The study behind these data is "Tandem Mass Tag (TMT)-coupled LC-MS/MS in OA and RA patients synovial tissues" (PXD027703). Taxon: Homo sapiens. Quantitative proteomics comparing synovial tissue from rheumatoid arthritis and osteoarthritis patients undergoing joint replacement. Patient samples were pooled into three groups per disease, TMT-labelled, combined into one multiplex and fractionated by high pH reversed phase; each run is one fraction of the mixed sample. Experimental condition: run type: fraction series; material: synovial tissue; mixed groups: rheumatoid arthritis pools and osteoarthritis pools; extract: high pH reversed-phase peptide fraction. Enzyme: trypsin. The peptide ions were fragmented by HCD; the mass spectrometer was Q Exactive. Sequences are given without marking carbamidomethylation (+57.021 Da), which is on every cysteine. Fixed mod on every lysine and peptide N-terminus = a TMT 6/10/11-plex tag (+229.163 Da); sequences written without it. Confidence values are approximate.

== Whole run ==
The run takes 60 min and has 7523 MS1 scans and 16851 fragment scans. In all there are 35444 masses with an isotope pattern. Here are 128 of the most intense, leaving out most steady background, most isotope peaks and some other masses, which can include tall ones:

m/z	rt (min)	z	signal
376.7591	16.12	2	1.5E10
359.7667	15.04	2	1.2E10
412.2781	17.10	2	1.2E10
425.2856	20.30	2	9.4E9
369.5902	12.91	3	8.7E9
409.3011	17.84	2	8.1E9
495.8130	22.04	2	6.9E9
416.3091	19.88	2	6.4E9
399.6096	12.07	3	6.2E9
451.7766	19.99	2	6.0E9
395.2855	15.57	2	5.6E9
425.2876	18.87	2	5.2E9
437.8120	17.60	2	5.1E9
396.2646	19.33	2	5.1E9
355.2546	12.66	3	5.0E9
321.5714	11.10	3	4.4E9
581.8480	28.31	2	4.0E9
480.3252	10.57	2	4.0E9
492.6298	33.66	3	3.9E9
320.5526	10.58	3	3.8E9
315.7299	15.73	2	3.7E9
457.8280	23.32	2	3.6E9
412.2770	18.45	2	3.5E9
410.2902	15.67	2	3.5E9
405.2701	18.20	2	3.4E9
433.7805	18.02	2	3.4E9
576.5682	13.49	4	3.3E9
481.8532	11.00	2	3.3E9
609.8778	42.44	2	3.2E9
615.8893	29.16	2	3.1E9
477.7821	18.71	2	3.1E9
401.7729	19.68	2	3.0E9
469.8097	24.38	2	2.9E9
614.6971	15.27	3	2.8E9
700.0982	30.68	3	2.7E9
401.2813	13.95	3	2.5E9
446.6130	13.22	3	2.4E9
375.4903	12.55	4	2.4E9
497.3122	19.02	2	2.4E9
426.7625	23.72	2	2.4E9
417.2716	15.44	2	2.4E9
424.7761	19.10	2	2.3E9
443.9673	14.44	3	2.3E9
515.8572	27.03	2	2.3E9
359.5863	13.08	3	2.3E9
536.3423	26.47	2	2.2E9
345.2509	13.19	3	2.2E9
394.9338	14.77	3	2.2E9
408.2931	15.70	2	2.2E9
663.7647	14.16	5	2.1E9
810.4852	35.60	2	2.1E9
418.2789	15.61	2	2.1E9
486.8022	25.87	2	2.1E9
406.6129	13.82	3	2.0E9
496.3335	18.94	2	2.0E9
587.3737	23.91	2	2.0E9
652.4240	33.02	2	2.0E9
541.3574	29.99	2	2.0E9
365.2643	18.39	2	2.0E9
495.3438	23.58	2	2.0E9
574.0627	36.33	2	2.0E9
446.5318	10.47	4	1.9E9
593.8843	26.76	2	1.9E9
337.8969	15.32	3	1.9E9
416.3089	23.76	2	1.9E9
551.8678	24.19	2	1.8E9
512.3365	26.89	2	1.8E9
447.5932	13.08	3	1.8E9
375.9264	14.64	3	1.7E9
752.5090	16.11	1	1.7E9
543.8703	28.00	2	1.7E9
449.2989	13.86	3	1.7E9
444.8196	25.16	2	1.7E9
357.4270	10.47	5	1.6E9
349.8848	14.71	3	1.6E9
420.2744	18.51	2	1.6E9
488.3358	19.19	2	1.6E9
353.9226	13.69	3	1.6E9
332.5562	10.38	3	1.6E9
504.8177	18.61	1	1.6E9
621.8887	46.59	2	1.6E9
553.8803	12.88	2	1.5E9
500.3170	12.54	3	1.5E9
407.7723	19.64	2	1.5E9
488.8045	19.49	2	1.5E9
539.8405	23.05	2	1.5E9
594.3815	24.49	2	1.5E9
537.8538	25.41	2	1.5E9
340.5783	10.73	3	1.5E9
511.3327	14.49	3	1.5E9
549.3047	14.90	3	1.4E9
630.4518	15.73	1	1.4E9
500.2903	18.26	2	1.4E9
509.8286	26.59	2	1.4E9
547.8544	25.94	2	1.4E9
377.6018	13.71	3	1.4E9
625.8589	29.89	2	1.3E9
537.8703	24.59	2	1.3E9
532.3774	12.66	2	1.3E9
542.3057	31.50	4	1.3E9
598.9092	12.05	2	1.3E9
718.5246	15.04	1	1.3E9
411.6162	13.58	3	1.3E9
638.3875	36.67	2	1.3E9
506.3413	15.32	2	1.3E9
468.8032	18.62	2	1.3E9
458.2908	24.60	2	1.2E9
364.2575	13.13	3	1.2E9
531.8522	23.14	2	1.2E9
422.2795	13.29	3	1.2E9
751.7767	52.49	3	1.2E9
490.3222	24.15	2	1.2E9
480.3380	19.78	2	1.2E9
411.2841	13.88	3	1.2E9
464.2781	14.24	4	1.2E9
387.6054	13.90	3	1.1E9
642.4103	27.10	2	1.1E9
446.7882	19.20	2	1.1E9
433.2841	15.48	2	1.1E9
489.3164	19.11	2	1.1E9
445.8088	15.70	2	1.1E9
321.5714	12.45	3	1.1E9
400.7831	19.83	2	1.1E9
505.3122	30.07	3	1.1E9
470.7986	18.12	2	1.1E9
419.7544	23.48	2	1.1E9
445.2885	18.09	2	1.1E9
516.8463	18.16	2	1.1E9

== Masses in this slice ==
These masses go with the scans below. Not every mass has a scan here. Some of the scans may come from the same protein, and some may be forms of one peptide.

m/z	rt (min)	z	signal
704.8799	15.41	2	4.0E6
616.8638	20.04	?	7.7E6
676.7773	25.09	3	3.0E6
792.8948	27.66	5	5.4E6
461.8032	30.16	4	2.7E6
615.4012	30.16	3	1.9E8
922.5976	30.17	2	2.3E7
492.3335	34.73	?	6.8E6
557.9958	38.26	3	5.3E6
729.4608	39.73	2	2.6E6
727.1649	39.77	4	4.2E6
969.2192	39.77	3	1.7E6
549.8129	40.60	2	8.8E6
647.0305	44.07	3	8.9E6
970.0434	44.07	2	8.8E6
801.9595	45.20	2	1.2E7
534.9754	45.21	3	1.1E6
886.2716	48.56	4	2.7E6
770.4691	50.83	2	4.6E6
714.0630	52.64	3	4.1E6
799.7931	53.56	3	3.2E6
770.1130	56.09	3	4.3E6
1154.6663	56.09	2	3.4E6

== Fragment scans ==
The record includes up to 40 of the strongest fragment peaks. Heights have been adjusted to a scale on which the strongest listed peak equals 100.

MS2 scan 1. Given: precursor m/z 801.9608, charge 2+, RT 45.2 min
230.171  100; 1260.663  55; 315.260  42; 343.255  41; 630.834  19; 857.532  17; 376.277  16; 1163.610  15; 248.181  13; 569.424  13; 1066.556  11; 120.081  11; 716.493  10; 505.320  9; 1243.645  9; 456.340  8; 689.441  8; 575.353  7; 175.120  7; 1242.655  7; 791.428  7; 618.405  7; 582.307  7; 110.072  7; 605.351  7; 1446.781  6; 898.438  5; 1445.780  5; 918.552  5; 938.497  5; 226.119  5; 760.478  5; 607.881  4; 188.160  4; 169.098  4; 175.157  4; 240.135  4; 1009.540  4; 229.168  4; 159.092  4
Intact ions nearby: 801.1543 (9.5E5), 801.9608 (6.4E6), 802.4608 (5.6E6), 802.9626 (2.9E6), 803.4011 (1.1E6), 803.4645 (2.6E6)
Possible sequences:
- IPPGAFSELSSLR [0.99]
From: Podocan (PODN, Q7Z5L7)
Fragment ions: 230.17 (tag ion) | 1260.66 (y12) | 315.26 (a1) | 343.26 (b1) | 630.83 (y12++) | 1163.61 (y11) | 1066.56 (y10) | 120.08 (Imm-F) | 1243.65 (y12-NH3) | 575.35 (y5) | 175.12 (y1) | 1242.66 (y12-H2O) | 791.43 (y7) | 582.31 (y11++) | 938.50 (y8) | 226.12 (int. PGA) | 1009.54 (y9)

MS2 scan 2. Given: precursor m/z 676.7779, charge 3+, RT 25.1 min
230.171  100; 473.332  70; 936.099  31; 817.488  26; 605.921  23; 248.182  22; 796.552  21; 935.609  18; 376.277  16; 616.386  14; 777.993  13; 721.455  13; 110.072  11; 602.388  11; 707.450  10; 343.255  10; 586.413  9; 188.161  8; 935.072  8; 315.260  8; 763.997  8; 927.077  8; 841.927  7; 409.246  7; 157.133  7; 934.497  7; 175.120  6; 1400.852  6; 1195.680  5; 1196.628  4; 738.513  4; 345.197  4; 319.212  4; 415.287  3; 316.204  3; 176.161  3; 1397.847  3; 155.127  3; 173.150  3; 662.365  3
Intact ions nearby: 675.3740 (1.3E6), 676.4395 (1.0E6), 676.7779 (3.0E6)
Possible sequences:
- DKDGKPLLPK picked at isotope +1 [0.99]
From: Calpastatin (CAST, P20810)
Fragment ions: 230.17 (tag ion) | 473.33 (y2) | 817.49 (b3) | 605.92 (y7++) | 796.55 (y5) | 376.28 (y1) | 616.39 (b5++) | 777.99 (b8++) | 721.46 (b7++) | 586.41 (y3) | 409.25 (b3++) | 345.20 (b1) | 415.29 (int. GK)

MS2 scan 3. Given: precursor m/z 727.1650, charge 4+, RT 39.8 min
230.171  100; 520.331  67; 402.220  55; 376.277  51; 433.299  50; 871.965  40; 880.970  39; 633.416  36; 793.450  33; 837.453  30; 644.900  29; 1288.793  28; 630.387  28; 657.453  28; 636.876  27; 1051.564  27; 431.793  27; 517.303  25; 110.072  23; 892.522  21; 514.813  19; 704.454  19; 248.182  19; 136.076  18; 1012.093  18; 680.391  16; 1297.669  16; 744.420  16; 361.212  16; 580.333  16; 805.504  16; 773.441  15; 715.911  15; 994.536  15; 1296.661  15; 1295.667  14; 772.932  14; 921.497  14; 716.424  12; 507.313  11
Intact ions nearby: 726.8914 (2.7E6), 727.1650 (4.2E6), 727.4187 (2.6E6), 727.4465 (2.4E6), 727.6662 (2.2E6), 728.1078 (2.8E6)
Possible sequences:
- TKPQDMISAGGESVAGITAISGK [0.99]
From: Calpastatin (CAST, P20810)
Fragment ions: 230.17 (tag ion) | 520.33 (y3) | 376.28 (y1) | 433.30 (y2) | 871.97 (b13-H2O++) | 880.97 (b13++) | 633.42 (y4) | 837.45 (b12++) | 636.88 (b7++) | 514.81 (b5++) | 704.45 (y5) | 680.39 (b8++) | 744.42 (b10++) | 580.33 (b6++) | 805.50 (y6) | 715.91 (b9++) | 994.54 (b16++) | 772.93 (b11++) | 921.50 (b14-H2O++)

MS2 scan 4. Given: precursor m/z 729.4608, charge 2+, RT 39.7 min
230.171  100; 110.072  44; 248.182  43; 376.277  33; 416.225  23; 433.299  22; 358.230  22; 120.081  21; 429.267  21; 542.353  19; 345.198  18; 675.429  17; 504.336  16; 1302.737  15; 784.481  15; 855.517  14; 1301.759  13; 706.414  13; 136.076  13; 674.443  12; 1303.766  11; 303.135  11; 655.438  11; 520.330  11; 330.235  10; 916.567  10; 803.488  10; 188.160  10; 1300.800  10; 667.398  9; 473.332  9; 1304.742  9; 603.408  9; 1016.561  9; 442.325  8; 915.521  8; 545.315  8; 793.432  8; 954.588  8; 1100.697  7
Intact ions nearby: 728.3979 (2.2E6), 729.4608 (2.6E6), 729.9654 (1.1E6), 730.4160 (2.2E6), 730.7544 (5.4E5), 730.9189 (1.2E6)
Possible sequences:
- QALLEAVAGK [0.99]
From: Trafficking protein particle complex subunit 12 (TRAPPC12, Q8WVT3)
Fragment ions: 230.17 (tag ion) | 376.28 (y1) | 433.30 (y2) | 358.23 (b1) | 429.27 (b2) | 542.35 (b3) | 504.34 (y3) | 784.48 (b5) | 855.52 (b6) | 674.44 (y5) | 655.44 (b4) | 330.24 (a1) | 916.57 (y7) | 803.49 (y6) | 603.41 (y4) | 954.59 (b7) | 1100.70 (y9)
Probable co-eluting peptide: DVTTFFSGK/2 at m/z 730.42, with 520.33 (y3) | 545.32 (b3) | 667.40 (y4) | 793.43 (b5) | 915.52 (y6) | 1016.56 (y7)

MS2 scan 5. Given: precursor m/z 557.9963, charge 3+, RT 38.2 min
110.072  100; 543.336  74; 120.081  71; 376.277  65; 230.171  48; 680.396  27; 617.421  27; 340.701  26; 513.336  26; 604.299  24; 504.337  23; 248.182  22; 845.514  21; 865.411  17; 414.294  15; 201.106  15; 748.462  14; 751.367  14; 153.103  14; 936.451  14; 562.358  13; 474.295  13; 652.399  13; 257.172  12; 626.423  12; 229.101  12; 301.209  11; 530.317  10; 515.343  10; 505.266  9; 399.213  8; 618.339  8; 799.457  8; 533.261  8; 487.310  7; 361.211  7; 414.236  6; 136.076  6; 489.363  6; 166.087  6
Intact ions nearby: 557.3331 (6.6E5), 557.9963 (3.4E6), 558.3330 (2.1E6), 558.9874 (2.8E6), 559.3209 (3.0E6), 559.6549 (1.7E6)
Possible sequences:
- ALEHFPMLQK [0.99]
From: Glycerol-3-phosphate dehydrogenase, mitochondrial (GPD2, P43304)
Fragment ions: 110.07 (Imm-H) | 543.34 (b3) | 120.08 (Imm-F) | 376.28 (y1) | 230.17 (tag ion) | 680.40 (b4) | 617.42 (y3) | 340.70 (b4++) | 504.34 (y2) | 845.51 (y5) | 414.29 (b2) | 201.11 (int. PM-CO) | 748.46 (y4) | 652.40 (a4) | 229.10 (int. PM) | 301.21 (b1) | 515.34 (a3) | 487.31 (y2-NH3) | 414.24 (b5++)
Probable co-eluting peptide: DGMAFNALIHK/3 at m/z 558.99, with 513.34 (y2) | 533.26 (b3) | 604.30 (b4) | 626.42 (y3) | 751.37 (b5) | 865.41 (b6) | 936.45 (b7)

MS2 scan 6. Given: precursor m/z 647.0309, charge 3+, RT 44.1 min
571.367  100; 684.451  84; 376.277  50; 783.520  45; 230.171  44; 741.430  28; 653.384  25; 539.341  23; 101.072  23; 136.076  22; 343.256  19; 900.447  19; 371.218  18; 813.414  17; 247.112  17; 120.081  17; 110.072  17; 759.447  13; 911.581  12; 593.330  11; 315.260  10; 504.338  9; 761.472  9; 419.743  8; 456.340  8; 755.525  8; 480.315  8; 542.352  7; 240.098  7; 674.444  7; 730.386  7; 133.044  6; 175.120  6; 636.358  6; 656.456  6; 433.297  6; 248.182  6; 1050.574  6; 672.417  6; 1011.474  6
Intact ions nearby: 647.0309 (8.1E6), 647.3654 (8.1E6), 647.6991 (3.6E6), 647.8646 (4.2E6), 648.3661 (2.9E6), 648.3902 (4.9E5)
Possible sequences:
- LLDLVQQSCNYK [0.99]
From: NHP2-like protein 1 (SNU13, P55769)
Fragment ions: 571.37 (b3) | 684.45 (b4) | 376.28 (y1) | 783.52 (b5) | 230.17 (tag ion) | 653.38 (y3) | 539.34 (y2) | 101.07 (Imm-Q) | 136.08 (Imm-Y) | 343.26 (b1) | 900.45 (y5) | 813.41 (y4) | 911.58 (b6) | 315.26 (a1) | 456.34 (b2) | 755.53 (a5) | 133.04 (Imm-C(cam)) | 636.36 (y3-NH3) | 656.46 (a4) | 1011.47 (y6-NH3)

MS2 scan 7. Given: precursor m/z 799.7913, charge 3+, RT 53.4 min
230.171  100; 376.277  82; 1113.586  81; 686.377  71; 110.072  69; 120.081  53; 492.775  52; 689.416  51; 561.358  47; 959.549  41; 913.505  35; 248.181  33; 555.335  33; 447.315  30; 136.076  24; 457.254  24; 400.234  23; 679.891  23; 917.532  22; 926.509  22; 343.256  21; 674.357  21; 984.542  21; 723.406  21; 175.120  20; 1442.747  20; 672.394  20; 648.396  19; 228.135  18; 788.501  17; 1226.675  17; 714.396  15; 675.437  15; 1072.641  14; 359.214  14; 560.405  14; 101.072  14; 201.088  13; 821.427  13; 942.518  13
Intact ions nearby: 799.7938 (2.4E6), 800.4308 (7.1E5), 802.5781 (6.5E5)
Possible sequences:
- LPDMLNAEIVLGNVQNAK [0.99]
From: U5 small nuclear ribonucleoprotein 200 kDa helicase (SNRNP200, O75643)
Fragment ions: 230.17 (tag ion) | 376.28 (y1) | 1113.59 (b8) | 686.38 (b4) | 689.42 (y4) | 561.36 (y3) | 959.55 (y7) | 913.51 (b6) | 555.34 (b3) | 447.32 (y2) | 343.26 (b1) | 984.54 (b7) | 672.39 (y4-NH3) | 228.14 (int. LN) | 1226.68 (b9) | 1072.64 (y8) | 101.07 (Imm-Q) | 201.09 (int. AE) | 942.52 (y7-NH3)

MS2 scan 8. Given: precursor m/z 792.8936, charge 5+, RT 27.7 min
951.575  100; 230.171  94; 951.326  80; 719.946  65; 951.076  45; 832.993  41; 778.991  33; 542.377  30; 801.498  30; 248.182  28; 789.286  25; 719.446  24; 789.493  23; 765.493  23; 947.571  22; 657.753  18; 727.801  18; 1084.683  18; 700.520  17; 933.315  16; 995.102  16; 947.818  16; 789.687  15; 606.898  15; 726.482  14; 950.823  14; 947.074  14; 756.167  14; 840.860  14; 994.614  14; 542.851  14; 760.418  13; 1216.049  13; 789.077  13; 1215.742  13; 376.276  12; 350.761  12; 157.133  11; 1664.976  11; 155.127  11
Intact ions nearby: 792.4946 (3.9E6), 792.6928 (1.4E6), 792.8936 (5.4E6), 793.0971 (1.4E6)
Possible sequences:
- LKPATDKDGKPLLPEPEEKPKPR picked at isotope +2 [0.90]
From: Calpastatin (CAST, P20810)
Fragment ions: 230.17 (tag ion) | 719.95 (y8++) | 832.99 (y10++) | 778.99 (b8++) | 542.38 (y5++) | 801.50 (y15+++) | 765.49 (b13+++) | 657.75 (b10+++) | 727.80 (b12+++) | 1084.68 (b6) | 700.52 (b2) | 606.90 (y6++) | 726.48 (y4) | 840.86 (b15+++) | 994.61 (y13++) | 542.85 (b6++) | 789.08 (precursor-NH3^5) | 350.76 (b2++) | 1664.98 (y10)

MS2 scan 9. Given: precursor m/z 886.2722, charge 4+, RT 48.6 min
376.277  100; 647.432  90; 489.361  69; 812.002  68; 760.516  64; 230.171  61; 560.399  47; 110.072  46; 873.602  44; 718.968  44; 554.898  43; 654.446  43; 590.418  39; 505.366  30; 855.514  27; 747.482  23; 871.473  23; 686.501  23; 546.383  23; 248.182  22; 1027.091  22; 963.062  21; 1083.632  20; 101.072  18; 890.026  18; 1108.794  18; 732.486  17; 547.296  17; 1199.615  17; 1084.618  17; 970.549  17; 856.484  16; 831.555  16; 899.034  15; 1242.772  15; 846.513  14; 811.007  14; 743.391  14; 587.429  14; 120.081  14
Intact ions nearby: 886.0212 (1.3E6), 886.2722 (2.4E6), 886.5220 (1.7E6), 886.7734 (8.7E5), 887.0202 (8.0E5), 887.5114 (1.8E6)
Possible sequences:
- KVPILVAQEGESSQQLNDSSVIISALK picked at isotope +1 [0.90]
Fragment ions: 376.28 (y1) | 647.43 (y4) | 489.36 (y2) | 812.00 (b11++) | 760.52 (y5) | 230.17 (tag ion) | 560.40 (y3) | 873.60 (y6) | 718.97 (b9++) | 554.90 (b6++) | 654.45 (b8++) | 590.42 (b7++) | 505.37 (b5++) | 855.51 (b12++) | 747.48 (b10++) | 686.50 (b2) | 546.38 (b6-NH3++) | 1027.09 (b15++) | 963.06 (b14++) | 1083.63 (b16++) | 101.07 (Imm-Q) | 890.03 (b13-H2O++) | 1108.79 (b6) | 899.03 (b13++) | 846.51 (b12-H2O++) | 587.43 (b1)

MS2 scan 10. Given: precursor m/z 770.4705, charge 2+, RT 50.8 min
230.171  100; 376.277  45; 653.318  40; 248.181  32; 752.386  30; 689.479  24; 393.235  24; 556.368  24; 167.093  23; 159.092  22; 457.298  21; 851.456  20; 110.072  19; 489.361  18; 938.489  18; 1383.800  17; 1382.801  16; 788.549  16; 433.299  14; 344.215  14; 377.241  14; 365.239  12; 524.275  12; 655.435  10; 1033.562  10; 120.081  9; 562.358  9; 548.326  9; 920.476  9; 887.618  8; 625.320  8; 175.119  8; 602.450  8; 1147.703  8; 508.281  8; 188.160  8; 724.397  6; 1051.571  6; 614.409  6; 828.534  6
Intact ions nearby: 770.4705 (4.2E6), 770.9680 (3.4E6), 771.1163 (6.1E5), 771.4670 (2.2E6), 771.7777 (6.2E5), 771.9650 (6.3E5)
Possible sequences:
- YMEVVSLLK [0.99]
From: Glycerol-3-phosphate dehydrogenase, mitochondrial (GPD2, P43304)
Fragment ions: 230.17 (tag ion) | 376.28 (y1) | 653.32 (b3) | 752.39 (b4) | 689.48 (y4) | 393.24 (b1) | 851.46 (b5) | 489.36 (y2) | 938.49 (b6) | 788.55 (y5) | 365.24 (a1) | 524.28 (b2) | 1033.56 (b7-H2O) | 920.48 (b6-H2O) | 887.62 (y6) | 625.32 (a3) | 602.45 (y3) | 1147.70 (y8) | 724.40 (a4) | 1051.57 (b7)

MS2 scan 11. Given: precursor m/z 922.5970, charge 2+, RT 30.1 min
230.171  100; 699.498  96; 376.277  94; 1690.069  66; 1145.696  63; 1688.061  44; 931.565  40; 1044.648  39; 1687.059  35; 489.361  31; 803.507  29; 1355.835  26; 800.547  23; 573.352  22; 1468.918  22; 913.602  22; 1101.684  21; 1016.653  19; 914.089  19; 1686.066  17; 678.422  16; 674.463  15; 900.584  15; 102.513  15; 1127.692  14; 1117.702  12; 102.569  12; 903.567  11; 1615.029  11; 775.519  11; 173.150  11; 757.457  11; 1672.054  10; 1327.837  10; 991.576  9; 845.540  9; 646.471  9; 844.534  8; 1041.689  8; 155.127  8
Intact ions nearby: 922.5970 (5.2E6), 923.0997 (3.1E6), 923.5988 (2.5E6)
Possible sequences:
- SKEQLTPLIK [0.99]
From: Apolipoprotein A-II (APOA2, P02652)
Fragment ions: 230.17 (tag ion) | 699.50 (y4) | 376.28 (y1) | 1145.70 (b6) | 931.57 (b4) | 1044.65 (b5) | 489.36 (y2) | 803.51 (b3) | 1355.84 (b8) | 800.55 (y5) | 573.35 (b6++) | 1468.92 (b9) | 1016.65 (a5) | 914.09 (precursor-NH3++) | 678.42 (b8++) | 674.46 (b2) | 1127.69 (b6-H2O) | 1117.70 (a6) | 903.57 (a4) | 1327.84 (a8) | 646.47 (a2) | 1041.69 (y7)

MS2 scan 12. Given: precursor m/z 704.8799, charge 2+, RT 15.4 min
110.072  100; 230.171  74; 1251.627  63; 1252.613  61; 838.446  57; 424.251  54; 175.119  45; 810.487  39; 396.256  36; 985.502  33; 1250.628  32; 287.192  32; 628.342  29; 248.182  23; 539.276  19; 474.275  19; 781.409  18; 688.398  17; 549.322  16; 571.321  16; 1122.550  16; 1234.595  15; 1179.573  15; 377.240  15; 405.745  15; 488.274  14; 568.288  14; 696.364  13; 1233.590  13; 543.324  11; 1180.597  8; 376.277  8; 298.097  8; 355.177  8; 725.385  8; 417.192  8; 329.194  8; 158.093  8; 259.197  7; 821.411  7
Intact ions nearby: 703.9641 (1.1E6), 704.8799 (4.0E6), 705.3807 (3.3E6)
Possible sequences:
- GHFGPIHCVR [0.99]
From: Serine-threonine kinase receptor-associated protein (STRAP, Q9Y3F4)
Fragment ions: 110.07 (Imm-H) | 230.17 (tag ion) | 838.45 (y7) | 424.25 (b2) | 175.12 (y1) | 396.26 (a2) | 985.50 (y8) | 287.19 (b1) | 628.34 (b4) | 781.41 (y6) | 571.32 (b3) | 1122.55 (y9) | 488.27 (b7++) | 568.29 (b8++) | 696.36 (precursor-NH3++) | 543.32 (a3) | 298.10 (int. HC) | 725.39 (b5) | 417.19 (y3-NH3) | 158.09 (y1-NH3) | 259.20 (a1) | 821.41 (y7-NH3)

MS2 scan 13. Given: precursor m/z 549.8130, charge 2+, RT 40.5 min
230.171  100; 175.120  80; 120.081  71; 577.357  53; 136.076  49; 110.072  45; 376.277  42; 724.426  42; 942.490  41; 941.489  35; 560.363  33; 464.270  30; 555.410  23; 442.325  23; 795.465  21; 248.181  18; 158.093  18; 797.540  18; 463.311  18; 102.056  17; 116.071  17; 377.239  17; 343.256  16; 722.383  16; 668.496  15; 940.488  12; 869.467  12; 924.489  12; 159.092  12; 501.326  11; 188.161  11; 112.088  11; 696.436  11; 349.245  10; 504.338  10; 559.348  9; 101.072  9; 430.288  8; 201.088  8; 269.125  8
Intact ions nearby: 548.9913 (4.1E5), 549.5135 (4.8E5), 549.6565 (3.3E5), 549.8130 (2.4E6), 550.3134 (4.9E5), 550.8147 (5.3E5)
Possible sequences:
- FSLFAER [0.99]
From: Integrin alpha-6 (ITGA6, P23229)
Fragment ions: 230.17 (tag ion) | 175.12 (y1) | 120.08 (Imm-F) | 577.36 (b3) | 724.43 (b4) | 464.27 (b2) | 795.47 (b5) | 158.09 (y1-NH3) | 102.06 (Imm-E) | 377.24 (b1) | 722.38 (y6) | 112.09 (Imm-R-NH3) | 349.25 (a1) | 559.35 (b3-H2O)

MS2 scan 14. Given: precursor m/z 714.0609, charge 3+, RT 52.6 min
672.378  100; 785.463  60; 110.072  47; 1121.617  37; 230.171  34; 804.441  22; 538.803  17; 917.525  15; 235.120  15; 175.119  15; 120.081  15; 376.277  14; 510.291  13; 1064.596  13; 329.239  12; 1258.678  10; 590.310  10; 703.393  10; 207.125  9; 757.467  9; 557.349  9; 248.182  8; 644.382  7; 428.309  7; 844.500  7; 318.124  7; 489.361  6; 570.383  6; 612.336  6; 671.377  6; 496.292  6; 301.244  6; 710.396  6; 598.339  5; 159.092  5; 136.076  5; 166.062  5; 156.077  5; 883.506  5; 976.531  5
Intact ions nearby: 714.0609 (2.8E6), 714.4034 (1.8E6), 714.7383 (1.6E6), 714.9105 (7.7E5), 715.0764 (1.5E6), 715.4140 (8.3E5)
Possible sequences:
- VVEDLPHGFLTLAALCR [0.90]
From: Hormone-sensitive lipase (LIPE, Q05469)
Fragment ions: 672.38 (b4) | 785.46 (b5) | 110.07 (Imm-H) | 1121.62 (y10) | 230.17 (tag ion) | 804.44 (y7) | 538.80 (b8++) | 917.53 (y8) | 235.12 (int. PH) | 175.12 (y1) | 120.08 (Imm-F) | 510.29 (b7++) | 1064.60 (y9) | 329.24 (b1) | 1258.68 (y11) | 590.31 (y5) | 703.39 (y6) | 207.13 (int. PH-CO) | 757.47 (a5) | 557.35 (b3) | 644.38 (a4) | 428.31 (b2) | 318.12 (y2-NH3) | 612.34 (b9++) | 301.24 (a1) | 710.40 (b11-H2O++)

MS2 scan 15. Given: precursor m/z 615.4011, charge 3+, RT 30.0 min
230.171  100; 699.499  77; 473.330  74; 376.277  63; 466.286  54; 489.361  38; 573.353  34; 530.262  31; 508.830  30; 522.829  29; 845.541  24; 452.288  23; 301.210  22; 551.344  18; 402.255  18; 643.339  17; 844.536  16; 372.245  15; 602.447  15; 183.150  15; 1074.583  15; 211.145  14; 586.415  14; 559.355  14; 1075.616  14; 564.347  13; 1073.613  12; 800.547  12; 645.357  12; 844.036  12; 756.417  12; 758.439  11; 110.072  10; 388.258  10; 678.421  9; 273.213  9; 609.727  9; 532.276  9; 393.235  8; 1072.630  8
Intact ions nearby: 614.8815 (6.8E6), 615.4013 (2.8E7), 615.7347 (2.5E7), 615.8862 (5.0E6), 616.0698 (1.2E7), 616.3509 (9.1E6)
Same neutral mass as scan 11, at another charge and at about the same time. The peaks in common include scan 11's b6++, b8++, y1, y2, y4 and y5.
Possible sequences:
- SKEQLTPLIK [0.99]
From: Apolipoprotein A-II (APOA2, P02652)
Fragment ions: 230.17 (tag ion) | 699.50 (y4) | 376.28 (y1) | 466.29 (b4++) | 489.36 (y2) | 573.35 (b6++) | 522.83 (b5++) | 402.26 (b3++) | 602.45 (y3) | 564.35 (b6-H2O++) | 800.55 (y5) | 678.42 (b8++) | 609.73 (precursor-NH3+++)

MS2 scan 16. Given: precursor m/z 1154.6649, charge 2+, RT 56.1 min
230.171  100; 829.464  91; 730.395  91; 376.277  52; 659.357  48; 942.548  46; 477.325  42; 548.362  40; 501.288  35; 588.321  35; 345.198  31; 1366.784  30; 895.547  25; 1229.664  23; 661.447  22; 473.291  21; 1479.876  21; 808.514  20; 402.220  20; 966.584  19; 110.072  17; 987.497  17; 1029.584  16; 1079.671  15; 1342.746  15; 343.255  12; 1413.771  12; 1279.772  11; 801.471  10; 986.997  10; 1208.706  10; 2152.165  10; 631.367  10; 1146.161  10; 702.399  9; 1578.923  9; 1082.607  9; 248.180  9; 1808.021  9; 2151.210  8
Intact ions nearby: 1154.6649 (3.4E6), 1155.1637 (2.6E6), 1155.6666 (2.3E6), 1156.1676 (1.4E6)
Possible sequences:
- DGVSAAVISAELASFLATK [0.99]
From: Phosphopentomutase (PGM2, Q96G03)
Fragment ions: 230.17 (tag ion) | 829.46 (b7) | 730.40 (b6) | 376.28 (y1) | 659.36 (b5) | 942.55 (b8) | 477.33 (y2) | 548.36 (y3) | 501.29 (b3) | 588.32 (b4) | 345.20 (b1) | 1366.78 (y11) | 895.55 (y6) | 1229.66 (b11) | 661.45 (y4) | 473.29 (a3) | 1479.88 (y12) | 808.51 (y5) | 402.22 (b2) | 966.58 (y7) | 1029.58 (b9) | 1079.67 (y8) | 1342.75 (b12) | 1413.77 (b13) | 801.47 (a7) | 1208.71 (y9) | 631.37 (y10-H2O++) | 1146.16 (precursor-NH3++) | 702.40 (a6) | 1578.92 (y13) | 1082.61 (b10-H2O)

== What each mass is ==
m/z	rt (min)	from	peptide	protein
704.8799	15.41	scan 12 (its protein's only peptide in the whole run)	GHFGPIHCVR	STRAP (rests on one peptide)
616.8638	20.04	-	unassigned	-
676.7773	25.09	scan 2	DKDGKPLLPK picked at isotope +1	CAST
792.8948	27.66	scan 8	LKPATDKDGKPLLPEPEEKPKPR picked at isotope +2	CAST
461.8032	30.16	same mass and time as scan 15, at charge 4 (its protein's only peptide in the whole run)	SKEQLTPLIK	APOA2 (rests on one peptide)
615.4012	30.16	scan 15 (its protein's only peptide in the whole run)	SKEQLTPLIK	APOA2 (rests on one peptide)
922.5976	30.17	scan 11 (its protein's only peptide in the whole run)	SKEQLTPLIK	APOA2 (rests on one peptide)
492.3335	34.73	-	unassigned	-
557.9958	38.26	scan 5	ALEHFPMLQK	GPD2
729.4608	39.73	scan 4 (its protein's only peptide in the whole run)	QALLEAVAGK	TRAPPC12 (rests on one peptide)
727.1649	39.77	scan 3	TKPQDMISAGGESVAGITAISGK	CAST
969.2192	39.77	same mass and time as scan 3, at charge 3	TKPQDMISAGGESVAGITAISGK	CAST
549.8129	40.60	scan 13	FSLFAER	ITGA6
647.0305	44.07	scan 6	LLDLVQQSCNYK	SNU13
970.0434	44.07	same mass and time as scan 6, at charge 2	LLDLVQQSCNYK	SNU13
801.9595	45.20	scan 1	IPPGAFSELSSLR	PODN
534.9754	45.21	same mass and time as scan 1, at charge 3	IPPGAFSELSSLR	PODN
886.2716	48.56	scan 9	KVPILVAQEGESSQQLNDSSVIISALK picked at isotope +1	-
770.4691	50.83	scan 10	YMEVVSLLK	GPD2
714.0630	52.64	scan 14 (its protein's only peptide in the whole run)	VVEDLPHGFLTLAALCR	LIPE (rests on one peptide)
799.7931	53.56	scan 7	LPDMLNAEIVLGNVQNAK	SNRNP200
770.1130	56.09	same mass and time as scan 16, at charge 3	DGVSAAVISAELASFLATK	PGM2
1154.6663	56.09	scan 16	DGVSAAVISAELASFLATK	PGM2

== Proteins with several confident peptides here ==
- Scans 2, 3 and 8: 3 peptides of Calpastatin (CAST, P20810). These scans cover residues 101-123, 341-363 and 488-497 of its 708 residues.
- Scans 5 and 10: 2 peptides of Glycerol-3-phosphate dehydrogenase, mitochondrial (GPD2, P43304). These scans cover residues 200-209 and 246-254 of its 727 residues.